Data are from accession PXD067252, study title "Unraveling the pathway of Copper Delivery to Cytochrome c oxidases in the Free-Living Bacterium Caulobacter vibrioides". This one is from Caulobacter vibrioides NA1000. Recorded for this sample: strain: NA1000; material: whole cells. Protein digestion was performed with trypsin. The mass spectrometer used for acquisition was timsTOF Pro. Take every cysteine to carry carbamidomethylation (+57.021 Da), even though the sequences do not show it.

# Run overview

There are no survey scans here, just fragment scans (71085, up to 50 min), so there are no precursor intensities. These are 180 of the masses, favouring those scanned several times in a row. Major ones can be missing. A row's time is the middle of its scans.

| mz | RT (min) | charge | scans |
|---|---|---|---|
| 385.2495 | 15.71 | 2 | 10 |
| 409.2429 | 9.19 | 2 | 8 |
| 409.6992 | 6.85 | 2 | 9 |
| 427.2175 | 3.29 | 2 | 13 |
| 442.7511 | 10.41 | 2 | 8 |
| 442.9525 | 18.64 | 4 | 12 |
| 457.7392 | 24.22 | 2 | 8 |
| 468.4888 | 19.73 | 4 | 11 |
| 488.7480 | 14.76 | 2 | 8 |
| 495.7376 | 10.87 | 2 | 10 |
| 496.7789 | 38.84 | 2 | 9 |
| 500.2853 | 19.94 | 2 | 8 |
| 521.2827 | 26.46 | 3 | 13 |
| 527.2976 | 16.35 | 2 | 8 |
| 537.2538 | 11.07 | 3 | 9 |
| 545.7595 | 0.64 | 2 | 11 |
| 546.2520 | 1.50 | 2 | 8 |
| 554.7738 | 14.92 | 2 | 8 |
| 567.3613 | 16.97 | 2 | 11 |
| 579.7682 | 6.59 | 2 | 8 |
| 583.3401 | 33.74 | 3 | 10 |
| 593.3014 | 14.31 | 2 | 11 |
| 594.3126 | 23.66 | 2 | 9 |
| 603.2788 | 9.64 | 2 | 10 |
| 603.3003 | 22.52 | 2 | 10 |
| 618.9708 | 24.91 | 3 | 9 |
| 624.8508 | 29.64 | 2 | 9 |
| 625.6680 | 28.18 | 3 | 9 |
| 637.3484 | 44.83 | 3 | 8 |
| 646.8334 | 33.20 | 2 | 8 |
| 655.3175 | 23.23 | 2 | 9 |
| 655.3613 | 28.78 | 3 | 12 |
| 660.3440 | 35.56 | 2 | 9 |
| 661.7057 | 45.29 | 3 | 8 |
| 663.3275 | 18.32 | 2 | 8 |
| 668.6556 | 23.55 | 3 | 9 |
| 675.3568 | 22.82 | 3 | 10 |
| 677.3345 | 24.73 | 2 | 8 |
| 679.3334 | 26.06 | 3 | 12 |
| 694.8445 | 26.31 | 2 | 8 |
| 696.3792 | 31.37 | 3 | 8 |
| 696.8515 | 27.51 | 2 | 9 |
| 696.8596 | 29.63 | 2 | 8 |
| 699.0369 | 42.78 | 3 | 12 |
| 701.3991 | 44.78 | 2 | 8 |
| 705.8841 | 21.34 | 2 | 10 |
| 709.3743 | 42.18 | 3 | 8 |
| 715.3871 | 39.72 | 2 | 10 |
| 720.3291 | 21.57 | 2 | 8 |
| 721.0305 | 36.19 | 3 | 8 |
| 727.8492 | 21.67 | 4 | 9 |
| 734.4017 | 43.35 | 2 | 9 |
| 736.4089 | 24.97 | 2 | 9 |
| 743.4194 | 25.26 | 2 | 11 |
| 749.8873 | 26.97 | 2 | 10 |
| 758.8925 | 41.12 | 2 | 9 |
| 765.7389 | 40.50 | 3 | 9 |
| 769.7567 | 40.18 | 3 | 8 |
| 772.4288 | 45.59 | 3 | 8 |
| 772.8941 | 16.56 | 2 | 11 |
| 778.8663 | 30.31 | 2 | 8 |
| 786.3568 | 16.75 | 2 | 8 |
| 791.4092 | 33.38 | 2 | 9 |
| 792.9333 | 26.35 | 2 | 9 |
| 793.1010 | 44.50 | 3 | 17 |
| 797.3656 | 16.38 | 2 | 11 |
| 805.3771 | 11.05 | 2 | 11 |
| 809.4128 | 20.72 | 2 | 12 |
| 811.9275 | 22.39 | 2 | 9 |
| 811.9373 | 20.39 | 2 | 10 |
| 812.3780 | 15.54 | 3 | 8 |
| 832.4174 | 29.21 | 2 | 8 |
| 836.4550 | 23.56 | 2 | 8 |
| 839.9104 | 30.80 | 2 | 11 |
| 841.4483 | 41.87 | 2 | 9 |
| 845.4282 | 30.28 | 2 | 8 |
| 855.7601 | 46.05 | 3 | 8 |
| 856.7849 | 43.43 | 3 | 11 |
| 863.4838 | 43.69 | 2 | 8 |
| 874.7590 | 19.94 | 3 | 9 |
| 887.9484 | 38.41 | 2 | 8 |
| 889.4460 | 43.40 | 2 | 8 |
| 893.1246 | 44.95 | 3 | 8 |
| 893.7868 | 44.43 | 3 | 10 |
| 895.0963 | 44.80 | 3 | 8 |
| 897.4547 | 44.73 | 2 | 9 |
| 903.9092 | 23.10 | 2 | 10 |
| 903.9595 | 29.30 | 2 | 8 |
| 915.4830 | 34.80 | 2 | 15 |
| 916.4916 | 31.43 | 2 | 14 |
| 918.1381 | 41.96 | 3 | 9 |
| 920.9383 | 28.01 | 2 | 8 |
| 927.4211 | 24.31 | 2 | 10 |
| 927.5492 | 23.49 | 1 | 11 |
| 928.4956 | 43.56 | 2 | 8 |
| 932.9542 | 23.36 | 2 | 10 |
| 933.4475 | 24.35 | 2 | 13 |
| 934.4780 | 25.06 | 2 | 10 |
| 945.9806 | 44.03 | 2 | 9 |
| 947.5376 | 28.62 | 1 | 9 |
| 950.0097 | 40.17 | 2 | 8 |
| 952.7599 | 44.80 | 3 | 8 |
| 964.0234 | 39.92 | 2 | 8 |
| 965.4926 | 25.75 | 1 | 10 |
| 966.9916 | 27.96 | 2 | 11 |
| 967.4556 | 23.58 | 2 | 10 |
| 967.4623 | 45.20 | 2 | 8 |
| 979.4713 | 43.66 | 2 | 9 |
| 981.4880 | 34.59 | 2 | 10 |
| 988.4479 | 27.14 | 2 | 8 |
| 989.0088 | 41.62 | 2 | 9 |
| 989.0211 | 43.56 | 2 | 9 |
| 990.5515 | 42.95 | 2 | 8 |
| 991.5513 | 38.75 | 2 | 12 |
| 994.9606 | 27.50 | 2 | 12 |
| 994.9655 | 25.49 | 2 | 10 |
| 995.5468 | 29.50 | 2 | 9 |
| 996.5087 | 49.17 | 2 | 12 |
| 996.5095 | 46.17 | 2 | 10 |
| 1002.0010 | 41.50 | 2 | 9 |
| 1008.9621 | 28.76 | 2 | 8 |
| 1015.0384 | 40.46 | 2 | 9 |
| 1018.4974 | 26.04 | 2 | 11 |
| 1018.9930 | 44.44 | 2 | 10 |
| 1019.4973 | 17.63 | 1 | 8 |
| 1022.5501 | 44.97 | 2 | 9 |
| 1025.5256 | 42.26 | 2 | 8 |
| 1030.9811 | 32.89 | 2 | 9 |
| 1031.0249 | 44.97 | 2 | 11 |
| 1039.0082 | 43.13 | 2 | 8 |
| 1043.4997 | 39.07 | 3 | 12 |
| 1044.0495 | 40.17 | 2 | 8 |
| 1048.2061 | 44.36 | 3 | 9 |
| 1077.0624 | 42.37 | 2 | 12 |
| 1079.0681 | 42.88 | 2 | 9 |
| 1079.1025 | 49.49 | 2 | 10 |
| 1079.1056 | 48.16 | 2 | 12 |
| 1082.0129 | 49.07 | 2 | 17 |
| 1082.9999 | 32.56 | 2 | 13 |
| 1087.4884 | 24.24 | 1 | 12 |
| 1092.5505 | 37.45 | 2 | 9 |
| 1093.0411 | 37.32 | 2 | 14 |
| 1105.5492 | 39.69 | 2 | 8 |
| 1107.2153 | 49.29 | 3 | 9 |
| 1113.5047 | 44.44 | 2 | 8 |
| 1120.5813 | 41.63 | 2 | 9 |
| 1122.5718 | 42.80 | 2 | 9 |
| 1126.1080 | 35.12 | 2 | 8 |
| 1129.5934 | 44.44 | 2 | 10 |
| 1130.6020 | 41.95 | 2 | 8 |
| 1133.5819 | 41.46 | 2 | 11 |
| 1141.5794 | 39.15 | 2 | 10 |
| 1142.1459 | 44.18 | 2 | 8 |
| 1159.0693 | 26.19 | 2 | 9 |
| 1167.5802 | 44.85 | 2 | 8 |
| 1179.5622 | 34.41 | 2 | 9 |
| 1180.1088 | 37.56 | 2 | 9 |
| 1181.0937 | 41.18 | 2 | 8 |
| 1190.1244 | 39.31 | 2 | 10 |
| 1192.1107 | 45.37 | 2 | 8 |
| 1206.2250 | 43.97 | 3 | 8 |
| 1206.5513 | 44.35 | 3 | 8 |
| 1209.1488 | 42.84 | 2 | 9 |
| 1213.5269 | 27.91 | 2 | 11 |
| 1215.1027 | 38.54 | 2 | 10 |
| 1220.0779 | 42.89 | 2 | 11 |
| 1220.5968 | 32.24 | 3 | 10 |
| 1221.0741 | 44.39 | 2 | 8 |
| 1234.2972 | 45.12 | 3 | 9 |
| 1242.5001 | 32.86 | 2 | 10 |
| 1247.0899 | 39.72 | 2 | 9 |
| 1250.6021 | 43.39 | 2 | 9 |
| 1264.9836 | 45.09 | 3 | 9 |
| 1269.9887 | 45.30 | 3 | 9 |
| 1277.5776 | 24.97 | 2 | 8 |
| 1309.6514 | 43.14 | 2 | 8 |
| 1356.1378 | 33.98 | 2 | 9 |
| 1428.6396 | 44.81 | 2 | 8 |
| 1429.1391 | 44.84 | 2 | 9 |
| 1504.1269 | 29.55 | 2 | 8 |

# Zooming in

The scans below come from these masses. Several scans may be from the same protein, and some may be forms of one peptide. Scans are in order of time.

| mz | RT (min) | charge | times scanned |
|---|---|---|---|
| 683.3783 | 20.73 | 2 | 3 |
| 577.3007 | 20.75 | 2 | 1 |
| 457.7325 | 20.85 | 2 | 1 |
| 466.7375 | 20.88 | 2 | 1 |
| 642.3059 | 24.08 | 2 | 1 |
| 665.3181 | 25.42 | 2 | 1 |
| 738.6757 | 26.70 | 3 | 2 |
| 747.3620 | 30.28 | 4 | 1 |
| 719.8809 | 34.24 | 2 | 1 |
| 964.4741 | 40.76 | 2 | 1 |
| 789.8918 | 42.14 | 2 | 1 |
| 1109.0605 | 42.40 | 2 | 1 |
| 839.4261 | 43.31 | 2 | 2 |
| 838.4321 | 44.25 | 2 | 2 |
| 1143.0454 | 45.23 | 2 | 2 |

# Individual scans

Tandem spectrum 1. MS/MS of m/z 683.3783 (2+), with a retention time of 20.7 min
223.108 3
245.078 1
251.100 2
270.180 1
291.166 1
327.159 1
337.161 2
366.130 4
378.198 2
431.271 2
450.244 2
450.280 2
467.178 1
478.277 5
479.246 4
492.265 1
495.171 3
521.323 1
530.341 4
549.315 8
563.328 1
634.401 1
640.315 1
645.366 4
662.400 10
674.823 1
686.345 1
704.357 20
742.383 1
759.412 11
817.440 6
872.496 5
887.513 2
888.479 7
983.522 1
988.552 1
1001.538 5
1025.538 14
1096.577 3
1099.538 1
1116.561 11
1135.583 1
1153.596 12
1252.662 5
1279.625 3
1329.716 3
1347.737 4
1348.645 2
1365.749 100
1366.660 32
Suggested sequence: LVGAHALPQTSSGK
Probability correct: 99%
Protein: Putative acyl-CoA synthetase CCNA_01223 (CCNA_01223, A0A0H3C605)
Peak labels: 270.180 -> b3; 291.166 -> y3; 337.161 -> int. GAHA; 378.198 -> y4; 450.280 -> a5; 478.277 -> b5; 479.246 -> y5; 521.323 -> a6; 549.315 -> b6; 634.401 -> a7; 662.400 -> b7; 686.345 -> y7-H2O; 704.357 -> y7; 817.440 -> y8; 887.513 -> b9; 888.479 -> y9; 988.552 -> b10; 1025.538 -> y10; 1096.577 -> y11; 1135.583 -> y12-H2O; 1153.596 -> y12; 1252.662 -> y13; 1365.749 -> prec
Further peaks fit a co-eluting peptide: SYDELNDVQKR [z=2] - 251.100 -> b2; 366.130 -> b3; 431.271 -> y3; 495.171 -> b4; 530.341 -> y4; 645.366 -> y5; 759.412 -> y6; 872.496 -> y7; 1001.538 -> y8; 1116.561 -> y9; 1279.625 -> y10

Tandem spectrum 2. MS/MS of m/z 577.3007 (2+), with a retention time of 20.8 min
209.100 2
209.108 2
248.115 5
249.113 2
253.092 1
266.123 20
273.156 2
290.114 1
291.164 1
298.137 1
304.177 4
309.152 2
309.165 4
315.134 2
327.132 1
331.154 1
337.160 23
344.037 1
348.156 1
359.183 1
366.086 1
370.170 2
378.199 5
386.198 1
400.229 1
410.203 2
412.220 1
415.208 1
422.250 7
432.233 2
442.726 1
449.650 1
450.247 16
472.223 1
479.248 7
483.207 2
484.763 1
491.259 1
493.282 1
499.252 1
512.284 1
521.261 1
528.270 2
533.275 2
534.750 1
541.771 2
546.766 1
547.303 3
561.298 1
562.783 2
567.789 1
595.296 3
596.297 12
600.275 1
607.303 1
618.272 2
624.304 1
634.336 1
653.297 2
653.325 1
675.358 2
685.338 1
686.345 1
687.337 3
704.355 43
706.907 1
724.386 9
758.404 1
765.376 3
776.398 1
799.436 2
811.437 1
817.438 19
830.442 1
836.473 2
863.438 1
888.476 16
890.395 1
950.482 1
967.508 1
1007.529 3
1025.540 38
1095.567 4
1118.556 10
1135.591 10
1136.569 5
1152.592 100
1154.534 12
Compared with scan 1, the neutral mass is about 212.16 Da lighter. Shared peaks include scan 1's y3, y4, y5, y7, y8, y9 and y10. Moved by the same mass: scan 1's b5 to 266.123 (b3 here), b6 to 337.160 (b4 here), b7 to 450.247 (b5 here), b9 to 675.358 (b7 here), b10 to 776.398 (b8 here).
Suggested sequence: GAHALPQTSSGK
Probability correct: 99%
Protein: Putative acyl-CoA synthetase CCNA_01223 (CCNA_01223, A0A0H3C605)
Peak labels: 248.115 -> b3-H2O; 266.123 -> b3; 273.156 -> y3-H2O; 291.164 -> y3; 309.165 -> a4; 337.160 -> b4; 378.199 -> y4; 422.250 -> a5; 432.233 -> b5-H2O; 450.247 -> b5; 479.248 -> y5; 547.303 -> b6; 607.303 -> y6; 675.358 -> b7; 686.345 -> y7-H2O; 687.337 -> y7-NH3; 704.355 -> y7; 758.404 -> b8-H2O; 776.398 -> b8; 799.436 -> y8-H2O; 817.438 -> y8; 863.438 -> b9; 888.476 -> y9; 950.482 -> b10; 1007.529 -> y10-H2O; 1025.540 -> y10

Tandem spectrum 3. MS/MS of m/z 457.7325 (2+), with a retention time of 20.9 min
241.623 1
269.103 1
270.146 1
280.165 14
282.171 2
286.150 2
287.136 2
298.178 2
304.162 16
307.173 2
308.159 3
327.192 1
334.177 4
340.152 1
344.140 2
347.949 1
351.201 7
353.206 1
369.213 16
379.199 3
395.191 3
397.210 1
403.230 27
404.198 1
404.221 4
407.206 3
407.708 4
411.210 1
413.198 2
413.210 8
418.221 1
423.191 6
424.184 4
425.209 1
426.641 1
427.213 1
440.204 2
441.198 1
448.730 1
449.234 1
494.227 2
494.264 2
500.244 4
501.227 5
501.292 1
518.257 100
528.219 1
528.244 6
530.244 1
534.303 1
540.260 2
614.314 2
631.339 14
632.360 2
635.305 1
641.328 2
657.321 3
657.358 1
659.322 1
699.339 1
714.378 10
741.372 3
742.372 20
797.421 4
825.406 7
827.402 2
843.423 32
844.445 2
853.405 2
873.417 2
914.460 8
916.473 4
Suggested sequence: AET[-18.0106]LDVER
Probability correct: 85%
Protein: Putative acyl-CoA synthetase CCNA_01223 (CCNA_01223, A0A0H3C605)
Peak labels: 286.150 -> y2-H2O; 287.136 -> y2-NH3; 304.162 -> y2; 369.213 -> a4; 379.199 -> b4-H2O; 397.210 -> b4; 403.230 -> y3; 413.210 -> y7-H2O(2+); 441.198 -> int. ET[-18.0106]LD; 448.730 -> prec-H2O(2+); 494.227 -> b5-H2O; 500.244 -> y4-H2O; 501.227 -> y4-NH3; 518.257 -> y4; 614.314 -> y5-NH3; 631.339 -> y5; 714.378 -> y6; 825.406 -> y7-H2O; 843.423 -> y7; 914.460 -> prec

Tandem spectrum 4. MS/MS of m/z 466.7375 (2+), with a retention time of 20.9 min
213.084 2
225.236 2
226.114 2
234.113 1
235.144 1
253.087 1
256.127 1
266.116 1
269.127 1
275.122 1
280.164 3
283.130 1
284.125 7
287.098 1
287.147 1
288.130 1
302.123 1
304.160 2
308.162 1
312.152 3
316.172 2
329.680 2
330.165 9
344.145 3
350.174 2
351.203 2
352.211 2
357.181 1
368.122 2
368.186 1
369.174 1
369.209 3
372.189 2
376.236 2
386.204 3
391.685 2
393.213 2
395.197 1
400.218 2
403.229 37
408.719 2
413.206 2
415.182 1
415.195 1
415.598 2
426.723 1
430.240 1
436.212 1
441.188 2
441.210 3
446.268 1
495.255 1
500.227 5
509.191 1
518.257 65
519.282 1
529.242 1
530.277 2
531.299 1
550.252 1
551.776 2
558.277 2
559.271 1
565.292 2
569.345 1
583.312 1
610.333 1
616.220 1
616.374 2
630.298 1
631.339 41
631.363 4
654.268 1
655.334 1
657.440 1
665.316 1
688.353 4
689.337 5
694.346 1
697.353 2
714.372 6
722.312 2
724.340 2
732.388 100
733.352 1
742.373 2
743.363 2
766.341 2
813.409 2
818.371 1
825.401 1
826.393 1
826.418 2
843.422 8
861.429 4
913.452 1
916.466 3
Against scan 3, this peptide measures about 18.01 Da heavier. Recurring here: scan 3's y2, y3, y4 and y5. Moved by the same mass: that scan's y6 to 732.388, y7 to 861.429.
Suggested sequence: AETLDVER
Probability correct: 99%
Protein: Putative acyl-CoA synthetase CCNA_01223 (CCNA_01223, A0A0H3C605)
Peak labels: 284.125 -> b3-H2O; 304.160 -> y2; 316.172 -> y5(2+); 330.165 -> int. TLD; 344.145 -> int. DVE; 386.204 -> y3-NH3; 403.229 -> y3; 518.257 -> y4; 631.339 -> y5; 714.372 -> y6-H2O; 732.388 -> y6; 843.422 -> y7-H2O; 861.429 -> y7

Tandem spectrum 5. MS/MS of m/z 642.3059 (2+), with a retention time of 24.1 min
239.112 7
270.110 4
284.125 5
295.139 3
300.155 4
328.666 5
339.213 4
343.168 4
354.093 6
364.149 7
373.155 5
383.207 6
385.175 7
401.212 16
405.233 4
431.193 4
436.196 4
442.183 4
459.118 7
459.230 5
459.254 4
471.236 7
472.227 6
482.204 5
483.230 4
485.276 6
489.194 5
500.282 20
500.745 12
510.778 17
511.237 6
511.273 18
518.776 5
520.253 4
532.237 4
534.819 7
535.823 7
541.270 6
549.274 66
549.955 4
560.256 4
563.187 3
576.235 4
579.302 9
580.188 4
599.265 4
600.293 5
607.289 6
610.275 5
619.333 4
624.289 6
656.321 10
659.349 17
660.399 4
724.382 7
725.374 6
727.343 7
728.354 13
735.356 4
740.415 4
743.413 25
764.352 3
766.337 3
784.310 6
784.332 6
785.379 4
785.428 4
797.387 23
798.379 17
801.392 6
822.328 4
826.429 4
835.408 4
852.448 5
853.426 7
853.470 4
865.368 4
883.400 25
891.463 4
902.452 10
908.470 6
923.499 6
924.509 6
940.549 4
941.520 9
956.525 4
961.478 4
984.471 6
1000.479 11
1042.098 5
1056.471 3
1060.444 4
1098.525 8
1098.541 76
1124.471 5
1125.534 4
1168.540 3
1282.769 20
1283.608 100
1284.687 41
Suggested sequence: ADPFESHVPER
Probability correct: 99%
Protein: Protein ImuB (imuB, B8H428)
Peak labels: 284.125 -> b3; 364.149 -> int. FES; 383.207 -> y3-H2O; 401.212 -> y3; 431.193 -> b4; 500.282 -> y4; 500.745 -> y8(2+); 549.274 -> y9(2+); 619.333 -> y5-H2O; 724.382 -> y6; 784.332 -> b7; 835.408 -> y7-H2O; 853.426 -> y7; 865.368 -> b8-H2O; 883.400 -> b8; 1000.479 -> y8; 1283.608 -> prec

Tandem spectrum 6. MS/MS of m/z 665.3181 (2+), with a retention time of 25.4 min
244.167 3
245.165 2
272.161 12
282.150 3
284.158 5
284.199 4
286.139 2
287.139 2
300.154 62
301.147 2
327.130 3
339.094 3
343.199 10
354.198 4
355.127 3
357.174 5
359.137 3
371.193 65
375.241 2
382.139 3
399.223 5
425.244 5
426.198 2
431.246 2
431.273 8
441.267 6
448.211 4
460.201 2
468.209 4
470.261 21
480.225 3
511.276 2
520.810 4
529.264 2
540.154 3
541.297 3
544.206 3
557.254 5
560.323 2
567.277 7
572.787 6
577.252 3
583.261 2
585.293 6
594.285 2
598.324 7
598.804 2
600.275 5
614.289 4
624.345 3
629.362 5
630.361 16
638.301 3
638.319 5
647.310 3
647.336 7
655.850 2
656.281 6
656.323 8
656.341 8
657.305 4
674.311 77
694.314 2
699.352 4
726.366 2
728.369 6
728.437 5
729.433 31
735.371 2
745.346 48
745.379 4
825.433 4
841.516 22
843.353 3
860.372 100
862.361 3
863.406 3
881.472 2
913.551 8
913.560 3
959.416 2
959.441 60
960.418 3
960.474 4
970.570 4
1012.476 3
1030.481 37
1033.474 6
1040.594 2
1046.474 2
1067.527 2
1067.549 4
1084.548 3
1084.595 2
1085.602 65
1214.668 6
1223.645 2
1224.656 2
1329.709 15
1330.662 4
Suggested sequence: DALAVDAPEGSER
Probability correct: 99%
Protein: Putative acyl-CoA synthetase CCNA_01223 (CCNA_01223, A0A0H3C605)
Peak labels: 272.161 -> a3; 284.199 -> int. LAV; 286.139 -> int. AVD; 287.139 -> y2-NH3; 300.154 -> b3; 343.199 -> a4; 357.174 -> int. AVDA; 371.193 -> b4; 399.223 -> int. LAVD; 448.211 -> y4; 470.261 -> b5; 480.225 -> y9(2+); 567.277 -> b6-H2O; 577.252 -> y5; 585.293 -> b6; 598.804 -> y12-H2O(2+); 638.319 -> b7-H2O; 656.323 -> b7; 674.311 -> y6; 735.371 -> b8-H2O; 745.346 -> y7; 843.353 -> y8-NH3; 860.372 -> y8; 959.441 -> y9; 1012.476 -> y10-H2O; 1030.481 -> y10

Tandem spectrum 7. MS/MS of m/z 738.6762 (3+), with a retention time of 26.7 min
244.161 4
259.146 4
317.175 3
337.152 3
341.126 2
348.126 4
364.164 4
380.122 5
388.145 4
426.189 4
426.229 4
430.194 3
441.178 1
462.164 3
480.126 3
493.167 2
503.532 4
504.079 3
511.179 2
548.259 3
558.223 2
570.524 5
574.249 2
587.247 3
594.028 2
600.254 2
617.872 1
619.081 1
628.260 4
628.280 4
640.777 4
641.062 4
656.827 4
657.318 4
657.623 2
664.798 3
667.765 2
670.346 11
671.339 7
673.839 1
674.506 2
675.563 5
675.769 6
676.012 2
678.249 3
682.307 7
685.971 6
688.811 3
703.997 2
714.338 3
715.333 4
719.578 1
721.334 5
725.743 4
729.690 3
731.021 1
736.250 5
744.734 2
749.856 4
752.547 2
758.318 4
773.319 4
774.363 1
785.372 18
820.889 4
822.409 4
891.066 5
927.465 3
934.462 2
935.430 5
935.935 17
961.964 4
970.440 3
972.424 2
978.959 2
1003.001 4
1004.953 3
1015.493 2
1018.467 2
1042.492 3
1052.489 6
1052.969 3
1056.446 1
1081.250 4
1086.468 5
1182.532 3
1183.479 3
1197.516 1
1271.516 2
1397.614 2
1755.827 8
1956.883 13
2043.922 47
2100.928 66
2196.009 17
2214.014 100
Suggested sequence: IGSSNDAAADLEREDPEEAPK
Probability correct: 65%
Next best: LGSSNDAAADLEREDPEEAPK 30%
The I/L forms fit the peaks equally well.
Protein: Small-conductance mechanosensitive channel (CCNA_03095, A0A0H3CBE1)
Peak labels for the first candidate: 388.145 -> int. SNDA; 426.229 -> y4-H2O; 574.249 -> b6; 628.260 -> b7-NH3; 656.827 -> y11(2+); 670.346 -> y6; 714.338 -> y12(2+); 715.333 -> b14(2+); 749.856 -> y13(2+); 785.372 -> y7; 820.889 -> y15(2+); 935.430 -> y17(2+); 970.440 -> y18-NH3(2+); 978.959 -> y18(2+); 1052.489 -> y9-H2O; 1182.532 -> y10-NH3; 1755.827 -> y16; 1956.883 -> y18; 2043.922 -> y19; 2100.928 -> y20; 2214.014 -> prec

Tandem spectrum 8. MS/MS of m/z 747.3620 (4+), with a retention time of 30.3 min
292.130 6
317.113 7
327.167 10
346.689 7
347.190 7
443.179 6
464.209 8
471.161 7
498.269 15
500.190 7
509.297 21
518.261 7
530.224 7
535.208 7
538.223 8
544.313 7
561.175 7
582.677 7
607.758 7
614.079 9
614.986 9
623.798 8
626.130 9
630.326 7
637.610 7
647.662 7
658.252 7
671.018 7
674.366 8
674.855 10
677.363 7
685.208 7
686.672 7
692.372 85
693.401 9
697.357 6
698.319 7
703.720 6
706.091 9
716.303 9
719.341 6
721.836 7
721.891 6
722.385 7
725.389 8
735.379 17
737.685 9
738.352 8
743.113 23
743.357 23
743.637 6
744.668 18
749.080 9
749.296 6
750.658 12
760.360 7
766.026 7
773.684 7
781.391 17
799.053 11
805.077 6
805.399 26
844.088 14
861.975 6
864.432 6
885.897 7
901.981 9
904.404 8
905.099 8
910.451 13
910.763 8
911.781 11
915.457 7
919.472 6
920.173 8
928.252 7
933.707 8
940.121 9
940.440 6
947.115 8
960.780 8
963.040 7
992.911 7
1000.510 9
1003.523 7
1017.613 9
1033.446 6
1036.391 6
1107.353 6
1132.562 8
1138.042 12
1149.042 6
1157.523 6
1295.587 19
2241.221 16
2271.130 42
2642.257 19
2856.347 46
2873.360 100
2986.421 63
Suggested sequence: IGSSNDAAADLEREDPEEAPKVPPPPER
Probability correct: 90%
Protein: Small-conductance mechanosensitive channel (CCNA_03095, A0A0H3CBE1)
Peak labels: 327.167 -> b4-H2O; 346.689 -> y6(2+); 498.269 -> y4; 518.261 -> int. PPPPE; 530.224 -> int. ERED; 544.313 -> y10(2+); 614.986 -> y16(3+); 674.366 -> y6-H2O; 692.372 -> y6; 698.319 -> b8-H2O; 721.891 -> y13(2+); 743.113 -> prec-NH3(4+); 743.357 -> prec-NH3(4+) 13C; 781.391 -> y21(3+); 805.077 -> y22(3+); 885.897 -> b17(2+); 910.451 -> y25(3+); 2271.130 -> y20; 2642.257 -> y24; 2856.347 -> y27-NH3; 2873.360 -> y27

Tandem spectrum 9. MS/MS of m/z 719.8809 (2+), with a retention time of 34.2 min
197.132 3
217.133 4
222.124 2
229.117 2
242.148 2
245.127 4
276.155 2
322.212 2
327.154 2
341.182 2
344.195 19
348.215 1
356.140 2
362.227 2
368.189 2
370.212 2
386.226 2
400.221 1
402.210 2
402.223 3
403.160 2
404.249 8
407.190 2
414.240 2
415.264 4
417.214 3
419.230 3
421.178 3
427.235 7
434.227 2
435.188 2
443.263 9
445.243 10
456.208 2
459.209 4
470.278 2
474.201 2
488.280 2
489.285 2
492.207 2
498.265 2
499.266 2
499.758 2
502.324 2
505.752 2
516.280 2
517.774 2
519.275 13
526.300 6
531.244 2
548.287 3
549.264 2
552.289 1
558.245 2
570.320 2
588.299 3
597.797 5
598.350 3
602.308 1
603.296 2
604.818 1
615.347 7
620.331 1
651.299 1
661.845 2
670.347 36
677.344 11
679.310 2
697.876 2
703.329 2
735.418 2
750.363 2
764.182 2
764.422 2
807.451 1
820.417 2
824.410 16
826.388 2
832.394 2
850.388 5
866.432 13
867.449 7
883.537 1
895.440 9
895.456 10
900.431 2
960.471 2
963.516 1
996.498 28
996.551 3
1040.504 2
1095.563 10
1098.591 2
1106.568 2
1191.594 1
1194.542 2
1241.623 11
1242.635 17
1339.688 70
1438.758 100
Suggested sequence: VPFVTAFGTDKEK
Probability correct: 99%
Protein: Small-conductance mechanosensitive channel (CCNA_03095, A0A0H3CBE1)
Peak labels: 197.132 -> b2; 217.133 -> int. PF-CO; 245.127 -> int. PF; 276.155 -> y2; 344.195 -> b3; 404.249 -> y3; 419.230 -> int. FVTA; 443.263 -> b4; 445.243 -> int. PFVT; 516.280 -> int. PFVTA; 519.275 -> y4; 526.300 -> b5-H2O; 548.287 -> y10(2+); 602.308 -> y5-H2O; 603.296 -> y5-NH3; 615.347 -> b6; 620.331 -> y5; 661.845 -> y12-NH3(2+); 670.347 -> y12(2+); 677.344 -> y6; 824.410 -> y7; 895.456 -> y8; 996.498 -> y9; 1095.563 -> y10; 1242.635 -> y11; 1339.688 -> y12; 1438.758 -> prec

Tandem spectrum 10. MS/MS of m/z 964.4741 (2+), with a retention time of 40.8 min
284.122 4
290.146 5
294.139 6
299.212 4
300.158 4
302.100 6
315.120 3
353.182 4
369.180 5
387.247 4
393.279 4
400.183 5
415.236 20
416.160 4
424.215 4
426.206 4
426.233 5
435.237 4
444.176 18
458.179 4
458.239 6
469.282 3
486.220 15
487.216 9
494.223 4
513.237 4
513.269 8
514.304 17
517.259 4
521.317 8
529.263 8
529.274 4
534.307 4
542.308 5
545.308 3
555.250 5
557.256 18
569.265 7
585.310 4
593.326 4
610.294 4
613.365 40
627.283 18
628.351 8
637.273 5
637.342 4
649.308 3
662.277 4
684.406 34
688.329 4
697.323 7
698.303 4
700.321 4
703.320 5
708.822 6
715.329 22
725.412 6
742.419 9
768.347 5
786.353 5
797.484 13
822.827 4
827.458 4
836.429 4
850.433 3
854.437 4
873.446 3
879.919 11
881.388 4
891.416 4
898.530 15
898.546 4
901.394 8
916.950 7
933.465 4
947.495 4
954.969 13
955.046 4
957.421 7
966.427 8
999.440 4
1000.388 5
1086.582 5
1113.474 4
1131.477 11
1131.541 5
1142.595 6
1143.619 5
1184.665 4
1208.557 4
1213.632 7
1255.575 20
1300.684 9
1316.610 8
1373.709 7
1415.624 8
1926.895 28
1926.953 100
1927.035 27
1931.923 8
Suggested sequence: LDADAAASADETLAPLIDR
Probability correct: 90%
Protein: Protein ImuB (imuB, B8H428)
Peak labels: 290.146 -> y2; 300.158 -> b3; 302.100 -> int. DAD; 486.220 -> b5; 529.263 -> a6; 557.256 -> b6; 610.294 -> b7-H2O; 613.365 -> y5; 684.406 -> y6; 697.323 -> b8-H2O; 715.329 -> b8; 768.347 -> b9-H2O; 786.353 -> b9; 797.484 -> y7; 850.433 -> y17(2+); 898.530 -> y8; 901.394 -> b10; 1113.474 -> b12-H2O; 1131.477 -> b12; 1142.595 -> y10; 1213.632 -> y11; 1300.684 -> y12

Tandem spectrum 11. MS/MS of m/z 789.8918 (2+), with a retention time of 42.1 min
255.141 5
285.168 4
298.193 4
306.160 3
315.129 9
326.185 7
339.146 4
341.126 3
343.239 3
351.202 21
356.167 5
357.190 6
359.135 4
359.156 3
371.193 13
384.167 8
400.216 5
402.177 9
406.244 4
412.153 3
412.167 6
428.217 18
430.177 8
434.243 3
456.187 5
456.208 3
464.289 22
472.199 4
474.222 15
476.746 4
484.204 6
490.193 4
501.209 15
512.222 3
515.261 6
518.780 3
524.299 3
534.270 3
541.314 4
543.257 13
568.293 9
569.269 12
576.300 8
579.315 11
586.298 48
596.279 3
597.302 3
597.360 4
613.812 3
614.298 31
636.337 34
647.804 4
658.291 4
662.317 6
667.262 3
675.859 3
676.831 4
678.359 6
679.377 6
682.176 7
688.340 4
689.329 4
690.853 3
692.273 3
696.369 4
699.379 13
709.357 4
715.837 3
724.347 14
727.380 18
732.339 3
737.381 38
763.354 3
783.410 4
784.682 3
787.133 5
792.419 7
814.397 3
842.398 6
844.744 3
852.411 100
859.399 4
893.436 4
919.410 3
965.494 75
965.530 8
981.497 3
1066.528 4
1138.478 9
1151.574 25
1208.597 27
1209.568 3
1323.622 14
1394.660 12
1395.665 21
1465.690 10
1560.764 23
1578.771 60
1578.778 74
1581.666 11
Suggested sequence: LAADGWLDTGDIGFK
Probability correct: 99%
Protein: Putative acyl-CoA synthetase CCNA_01223 (CCNA_01223, A0A0H3C605)
Peak labels: 315.129 -> int. AADG; 351.202 -> y3; 357.190 -> int. GWL; 359.135 -> int. DGW; 371.193 -> b4; 400.216 -> a5; 428.217 -> b5; 464.289 -> y4; 576.300 -> y10(2+); 579.315 -> y5; 586.298 -> a6; 596.279 -> b6-H2O; 614.298 -> b6; 636.337 -> y6; 662.317 -> y12(2+); 689.329 -> y13-NH3(2+); 699.379 -> a7; 709.357 -> b7-H2O; 724.347 -> y14-H2O(2+); 727.380 -> b7; 737.381 -> y7; 842.398 -> b8; 852.411 -> y8; 965.494 -> y9; 1151.574 -> y10; 1208.597 -> y11; 1323.622 -> y12; 1394.660 -> y13; 1465.690 -> y14; 1578.778 -> prec

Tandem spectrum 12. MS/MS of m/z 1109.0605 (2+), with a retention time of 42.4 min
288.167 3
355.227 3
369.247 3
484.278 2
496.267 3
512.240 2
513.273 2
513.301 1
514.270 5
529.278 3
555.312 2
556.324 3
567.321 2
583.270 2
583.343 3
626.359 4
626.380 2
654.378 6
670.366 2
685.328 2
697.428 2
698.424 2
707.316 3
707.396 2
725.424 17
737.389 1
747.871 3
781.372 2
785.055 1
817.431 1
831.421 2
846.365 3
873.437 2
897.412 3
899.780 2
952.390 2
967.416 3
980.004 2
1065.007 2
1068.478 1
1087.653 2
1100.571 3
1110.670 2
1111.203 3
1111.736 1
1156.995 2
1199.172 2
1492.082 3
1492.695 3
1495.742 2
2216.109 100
Suggested sequence: AADALALVPDLVTADHDPAADR
Probability correct: 90%
Protein: Protein ImuB (imuB, B8H428)
Peak labels: 512.240 -> y5-NH3; 513.273 -> b6; 529.278 -> y5; 626.359 -> b7; 697.428 -> a8; 725.424 -> b8; 781.372 -> y7; 967.416 -> y9; 1068.478 -> y10; 1100.571 -> prec-NH3(2+); 1492.695 -> y14

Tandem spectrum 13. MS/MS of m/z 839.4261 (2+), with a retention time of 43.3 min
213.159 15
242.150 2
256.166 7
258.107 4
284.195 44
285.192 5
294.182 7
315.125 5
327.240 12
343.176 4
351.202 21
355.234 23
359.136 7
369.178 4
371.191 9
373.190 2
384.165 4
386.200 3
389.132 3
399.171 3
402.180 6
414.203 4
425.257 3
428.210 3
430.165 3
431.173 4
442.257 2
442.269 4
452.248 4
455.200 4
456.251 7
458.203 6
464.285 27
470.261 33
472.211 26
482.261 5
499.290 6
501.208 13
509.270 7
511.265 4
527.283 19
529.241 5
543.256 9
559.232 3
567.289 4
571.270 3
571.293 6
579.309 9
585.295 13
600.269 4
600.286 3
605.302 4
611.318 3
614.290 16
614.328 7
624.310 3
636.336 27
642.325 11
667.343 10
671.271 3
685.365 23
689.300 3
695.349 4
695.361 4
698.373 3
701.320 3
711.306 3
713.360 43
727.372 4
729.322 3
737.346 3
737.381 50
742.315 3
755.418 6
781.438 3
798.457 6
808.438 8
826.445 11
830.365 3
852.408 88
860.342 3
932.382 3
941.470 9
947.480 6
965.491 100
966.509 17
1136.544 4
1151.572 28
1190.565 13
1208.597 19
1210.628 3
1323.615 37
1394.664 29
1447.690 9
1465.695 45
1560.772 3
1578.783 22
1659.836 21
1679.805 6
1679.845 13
Relative to scan 11, the neutral mass is about 99.07 Da heavier. Recurring here: that scan's y7, y8, y9, y10, y11, y12, y13 and y14. Shifted by that mass: scan 11's b4 to 470.261 (b5 here), b5 to 527.283 (b6 here), b6 to 713.360 (b7 here), b7 to 826.445 (b8 here), b8 to 941.470 (b9 here).
Suggested sequence: VLAADGWLDTGDIGFK
Probability correct: 99%
Protein: Putative acyl-CoA synthetase CCNA_01223 (CCNA_01223, A0A0H3C605)
Peak labels: 213.159 -> b2; 256.166 -> int. LAA; 258.107 -> int. AAD; 284.195 -> b3; 294.182 -> y2; 327.240 -> a4; 351.202 -> y3; 355.234 -> b4; 359.136 -> int. DGW; 371.191 -> int. LAAD; 389.132 -> int. DTGD; 452.248 -> b5-H2O; 464.285 -> y4; 470.261 -> b5; 499.290 -> a6; 509.270 -> b6-H2O; 527.283 -> b6; 567.289 -> y10-H2O(2+); 579.309 -> y5; 636.336 -> y6; 685.365 -> a7; 695.349 -> b7-H2O; 713.360 -> b7; 737.381 -> y7; 808.438 -> b8-H2O; 826.445 -> b8; 852.408 -> y8; 941.470 -> b9; 947.480 -> y9-H2O; 965.491 -> y9; 1151.572 -> y10; 1208.597 -> y11; 1323.615 -> y12; 1394.664 -> y13; 1447.690 -> y14-H2O; 1465.695 -> y14; 1560.772 -> y15-H2O; 1578.783 -> y15

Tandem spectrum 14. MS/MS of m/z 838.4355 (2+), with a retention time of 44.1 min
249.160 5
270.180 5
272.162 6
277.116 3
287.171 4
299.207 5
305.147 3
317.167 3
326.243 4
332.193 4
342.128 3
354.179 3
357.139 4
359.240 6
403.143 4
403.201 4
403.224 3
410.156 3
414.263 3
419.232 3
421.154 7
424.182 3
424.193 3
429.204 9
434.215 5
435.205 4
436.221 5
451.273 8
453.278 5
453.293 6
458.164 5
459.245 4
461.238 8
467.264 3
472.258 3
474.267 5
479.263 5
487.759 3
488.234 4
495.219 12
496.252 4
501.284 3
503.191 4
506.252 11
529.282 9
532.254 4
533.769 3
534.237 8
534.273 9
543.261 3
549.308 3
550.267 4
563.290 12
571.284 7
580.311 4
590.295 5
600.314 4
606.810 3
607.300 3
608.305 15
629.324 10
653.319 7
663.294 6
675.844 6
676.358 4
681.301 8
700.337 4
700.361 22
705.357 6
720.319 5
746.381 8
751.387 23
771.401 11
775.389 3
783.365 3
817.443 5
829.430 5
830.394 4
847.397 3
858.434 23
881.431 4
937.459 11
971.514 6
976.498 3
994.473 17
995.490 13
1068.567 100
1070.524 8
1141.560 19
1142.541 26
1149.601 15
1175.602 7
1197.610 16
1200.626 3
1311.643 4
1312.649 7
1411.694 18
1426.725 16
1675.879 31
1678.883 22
Suggested sequence: LAFFEPISAPEDLAR
Probability correct: 99%
Protein: Protein ImuB (imuB, B8H428)
Peak labels: 272.162 -> int. ISA; 332.193 -> b3; 342.128 -> int. PED; 359.240 -> y3; 451.273 -> a4; 474.267 -> y4; 479.263 -> b4; 495.219 -> int. AFFE; 580.311 -> a5; 590.295 -> b5-H2O; 608.305 -> b5; 700.361 -> y6; 705.357 -> b6; 746.381 -> y13(2+); 771.401 -> y7; 829.430 -> prec-H2O(2+); 858.434 -> y8; 971.514 -> y9; 976.498 -> b9; 1068.567 -> y10; 1197.610 -> y11
Further peaks fit a co-eluting peptide: MMTGLFGGEGFIMQR [z=2] - 421.154 -> b4; 434.215 -> y3; 534.237 -> b5; 751.387 -> y6; 937.459 -> y8; 994.473 -> y9; 1311.643 -> y12

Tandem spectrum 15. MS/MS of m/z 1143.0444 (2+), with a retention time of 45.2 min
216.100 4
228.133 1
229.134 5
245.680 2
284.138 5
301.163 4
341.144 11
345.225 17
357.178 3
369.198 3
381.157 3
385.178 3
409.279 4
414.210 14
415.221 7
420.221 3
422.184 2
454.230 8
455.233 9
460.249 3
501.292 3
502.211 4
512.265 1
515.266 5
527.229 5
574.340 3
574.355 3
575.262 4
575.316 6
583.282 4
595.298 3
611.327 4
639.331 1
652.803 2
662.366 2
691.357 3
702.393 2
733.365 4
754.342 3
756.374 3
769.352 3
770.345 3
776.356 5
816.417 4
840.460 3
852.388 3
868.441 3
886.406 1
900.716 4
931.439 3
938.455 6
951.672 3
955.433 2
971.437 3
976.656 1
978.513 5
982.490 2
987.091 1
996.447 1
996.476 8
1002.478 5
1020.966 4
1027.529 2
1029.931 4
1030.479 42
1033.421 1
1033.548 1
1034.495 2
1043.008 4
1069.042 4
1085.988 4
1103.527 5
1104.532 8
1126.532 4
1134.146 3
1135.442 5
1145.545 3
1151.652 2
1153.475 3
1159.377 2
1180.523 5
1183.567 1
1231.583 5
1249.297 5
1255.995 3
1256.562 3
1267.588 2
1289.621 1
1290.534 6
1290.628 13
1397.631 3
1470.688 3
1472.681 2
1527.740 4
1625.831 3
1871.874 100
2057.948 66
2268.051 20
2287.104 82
Suggested sequence: NIWPQDLEWTADNEIDGLR
Probability correct: 99%
Protein: Putative acyl-CoA synthetase CCNA_01223 (CCNA_01223, A0A0H3C605)
Peak labels: 228.133 -> b2; 341.144 -> int. PQD; 345.225 -> y3; 357.178 -> int. QDL; 414.210 -> b3; 454.230 -> int. PQDL; 460.249 -> y4; 611.327 -> a5; 639.331 -> b5; 754.342 -> b6; 769.352 -> int. PQDLEW; 816.417 -> y7; 931.439 -> y8; 996.476 -> b8; 1002.478 -> y9; 1020.966 -> y17-NH3(2+); 1103.527 -> y10; 1289.621 -> y11; 1871.874 -> y16; 2057.948 -> y17

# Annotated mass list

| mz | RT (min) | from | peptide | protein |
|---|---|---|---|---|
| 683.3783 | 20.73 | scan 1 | LVGAHALPQTSSGK | CCNA_01223 |
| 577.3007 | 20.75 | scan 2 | GAHALPQTSSGK | CCNA_01223 |
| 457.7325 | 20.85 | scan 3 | AET[-18.0106]LDVER | CCNA_01223 |
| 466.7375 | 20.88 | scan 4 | AETLDVER | CCNA_01223 |
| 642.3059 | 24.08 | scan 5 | ADPFESHVPER | imuB |
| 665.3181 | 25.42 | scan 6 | DALAVDAPEGSER | CCNA_01223 |
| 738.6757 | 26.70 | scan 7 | IGSSNDAAADLEREDPEEAPK (I or L uncertain) | Small-conductance mechanosensitive channel (A0A0H3CBE1) |
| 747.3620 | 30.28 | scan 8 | IGSSNDAAADLEREDPEEAPKVPPPPER | Small-conductance mechanosensitive channel (A0A0H3CBE1) |
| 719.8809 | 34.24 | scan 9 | VPFVTAFGTDKEK | Small-conductance mechanosensitive channel (A0A0H3CBE1) |
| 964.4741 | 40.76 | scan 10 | LDADAAASADETLAPLIDR | imuB |
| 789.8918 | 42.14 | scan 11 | LAADGWLDTGDIGFK | CCNA_01223 |
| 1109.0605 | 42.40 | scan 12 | AADALALVPDLVTADHDPAADR | imuB |
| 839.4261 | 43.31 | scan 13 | VLAADGWLDTGDIGFK | CCNA_01223 |
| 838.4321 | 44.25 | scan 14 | LAFFEPISAPEDLAR | imuB |
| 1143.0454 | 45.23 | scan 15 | NIWPQDLEWTADNEIDGLR | CCNA_01223 |

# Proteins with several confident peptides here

- Scans 1, 2, 3, 4, 6, 11, 13 and 15: 7 peptides of Putative acyl-CoA synthetase CCNA_01223 (CCNA_01223, A0A0H3C605). These scans cover residues 356-363, 367-379, 434-449, 470-488 and 542-555 of its 572 residues.
- Scans 5, 10, 12 and 14: 4 peptides of Protein ImuB (imuB, B8H428). These scans cover residues 9-30, 193-207, 295-313 and 326-336 of its 458 residues.
- Scans 7, 8 and 9: 3 peptides of Small-conductance mechanosensitive channel (CCNA_03095, A0A0H3CBE1). These scans cover residues 186-198 and 313-340 of its 341 residues.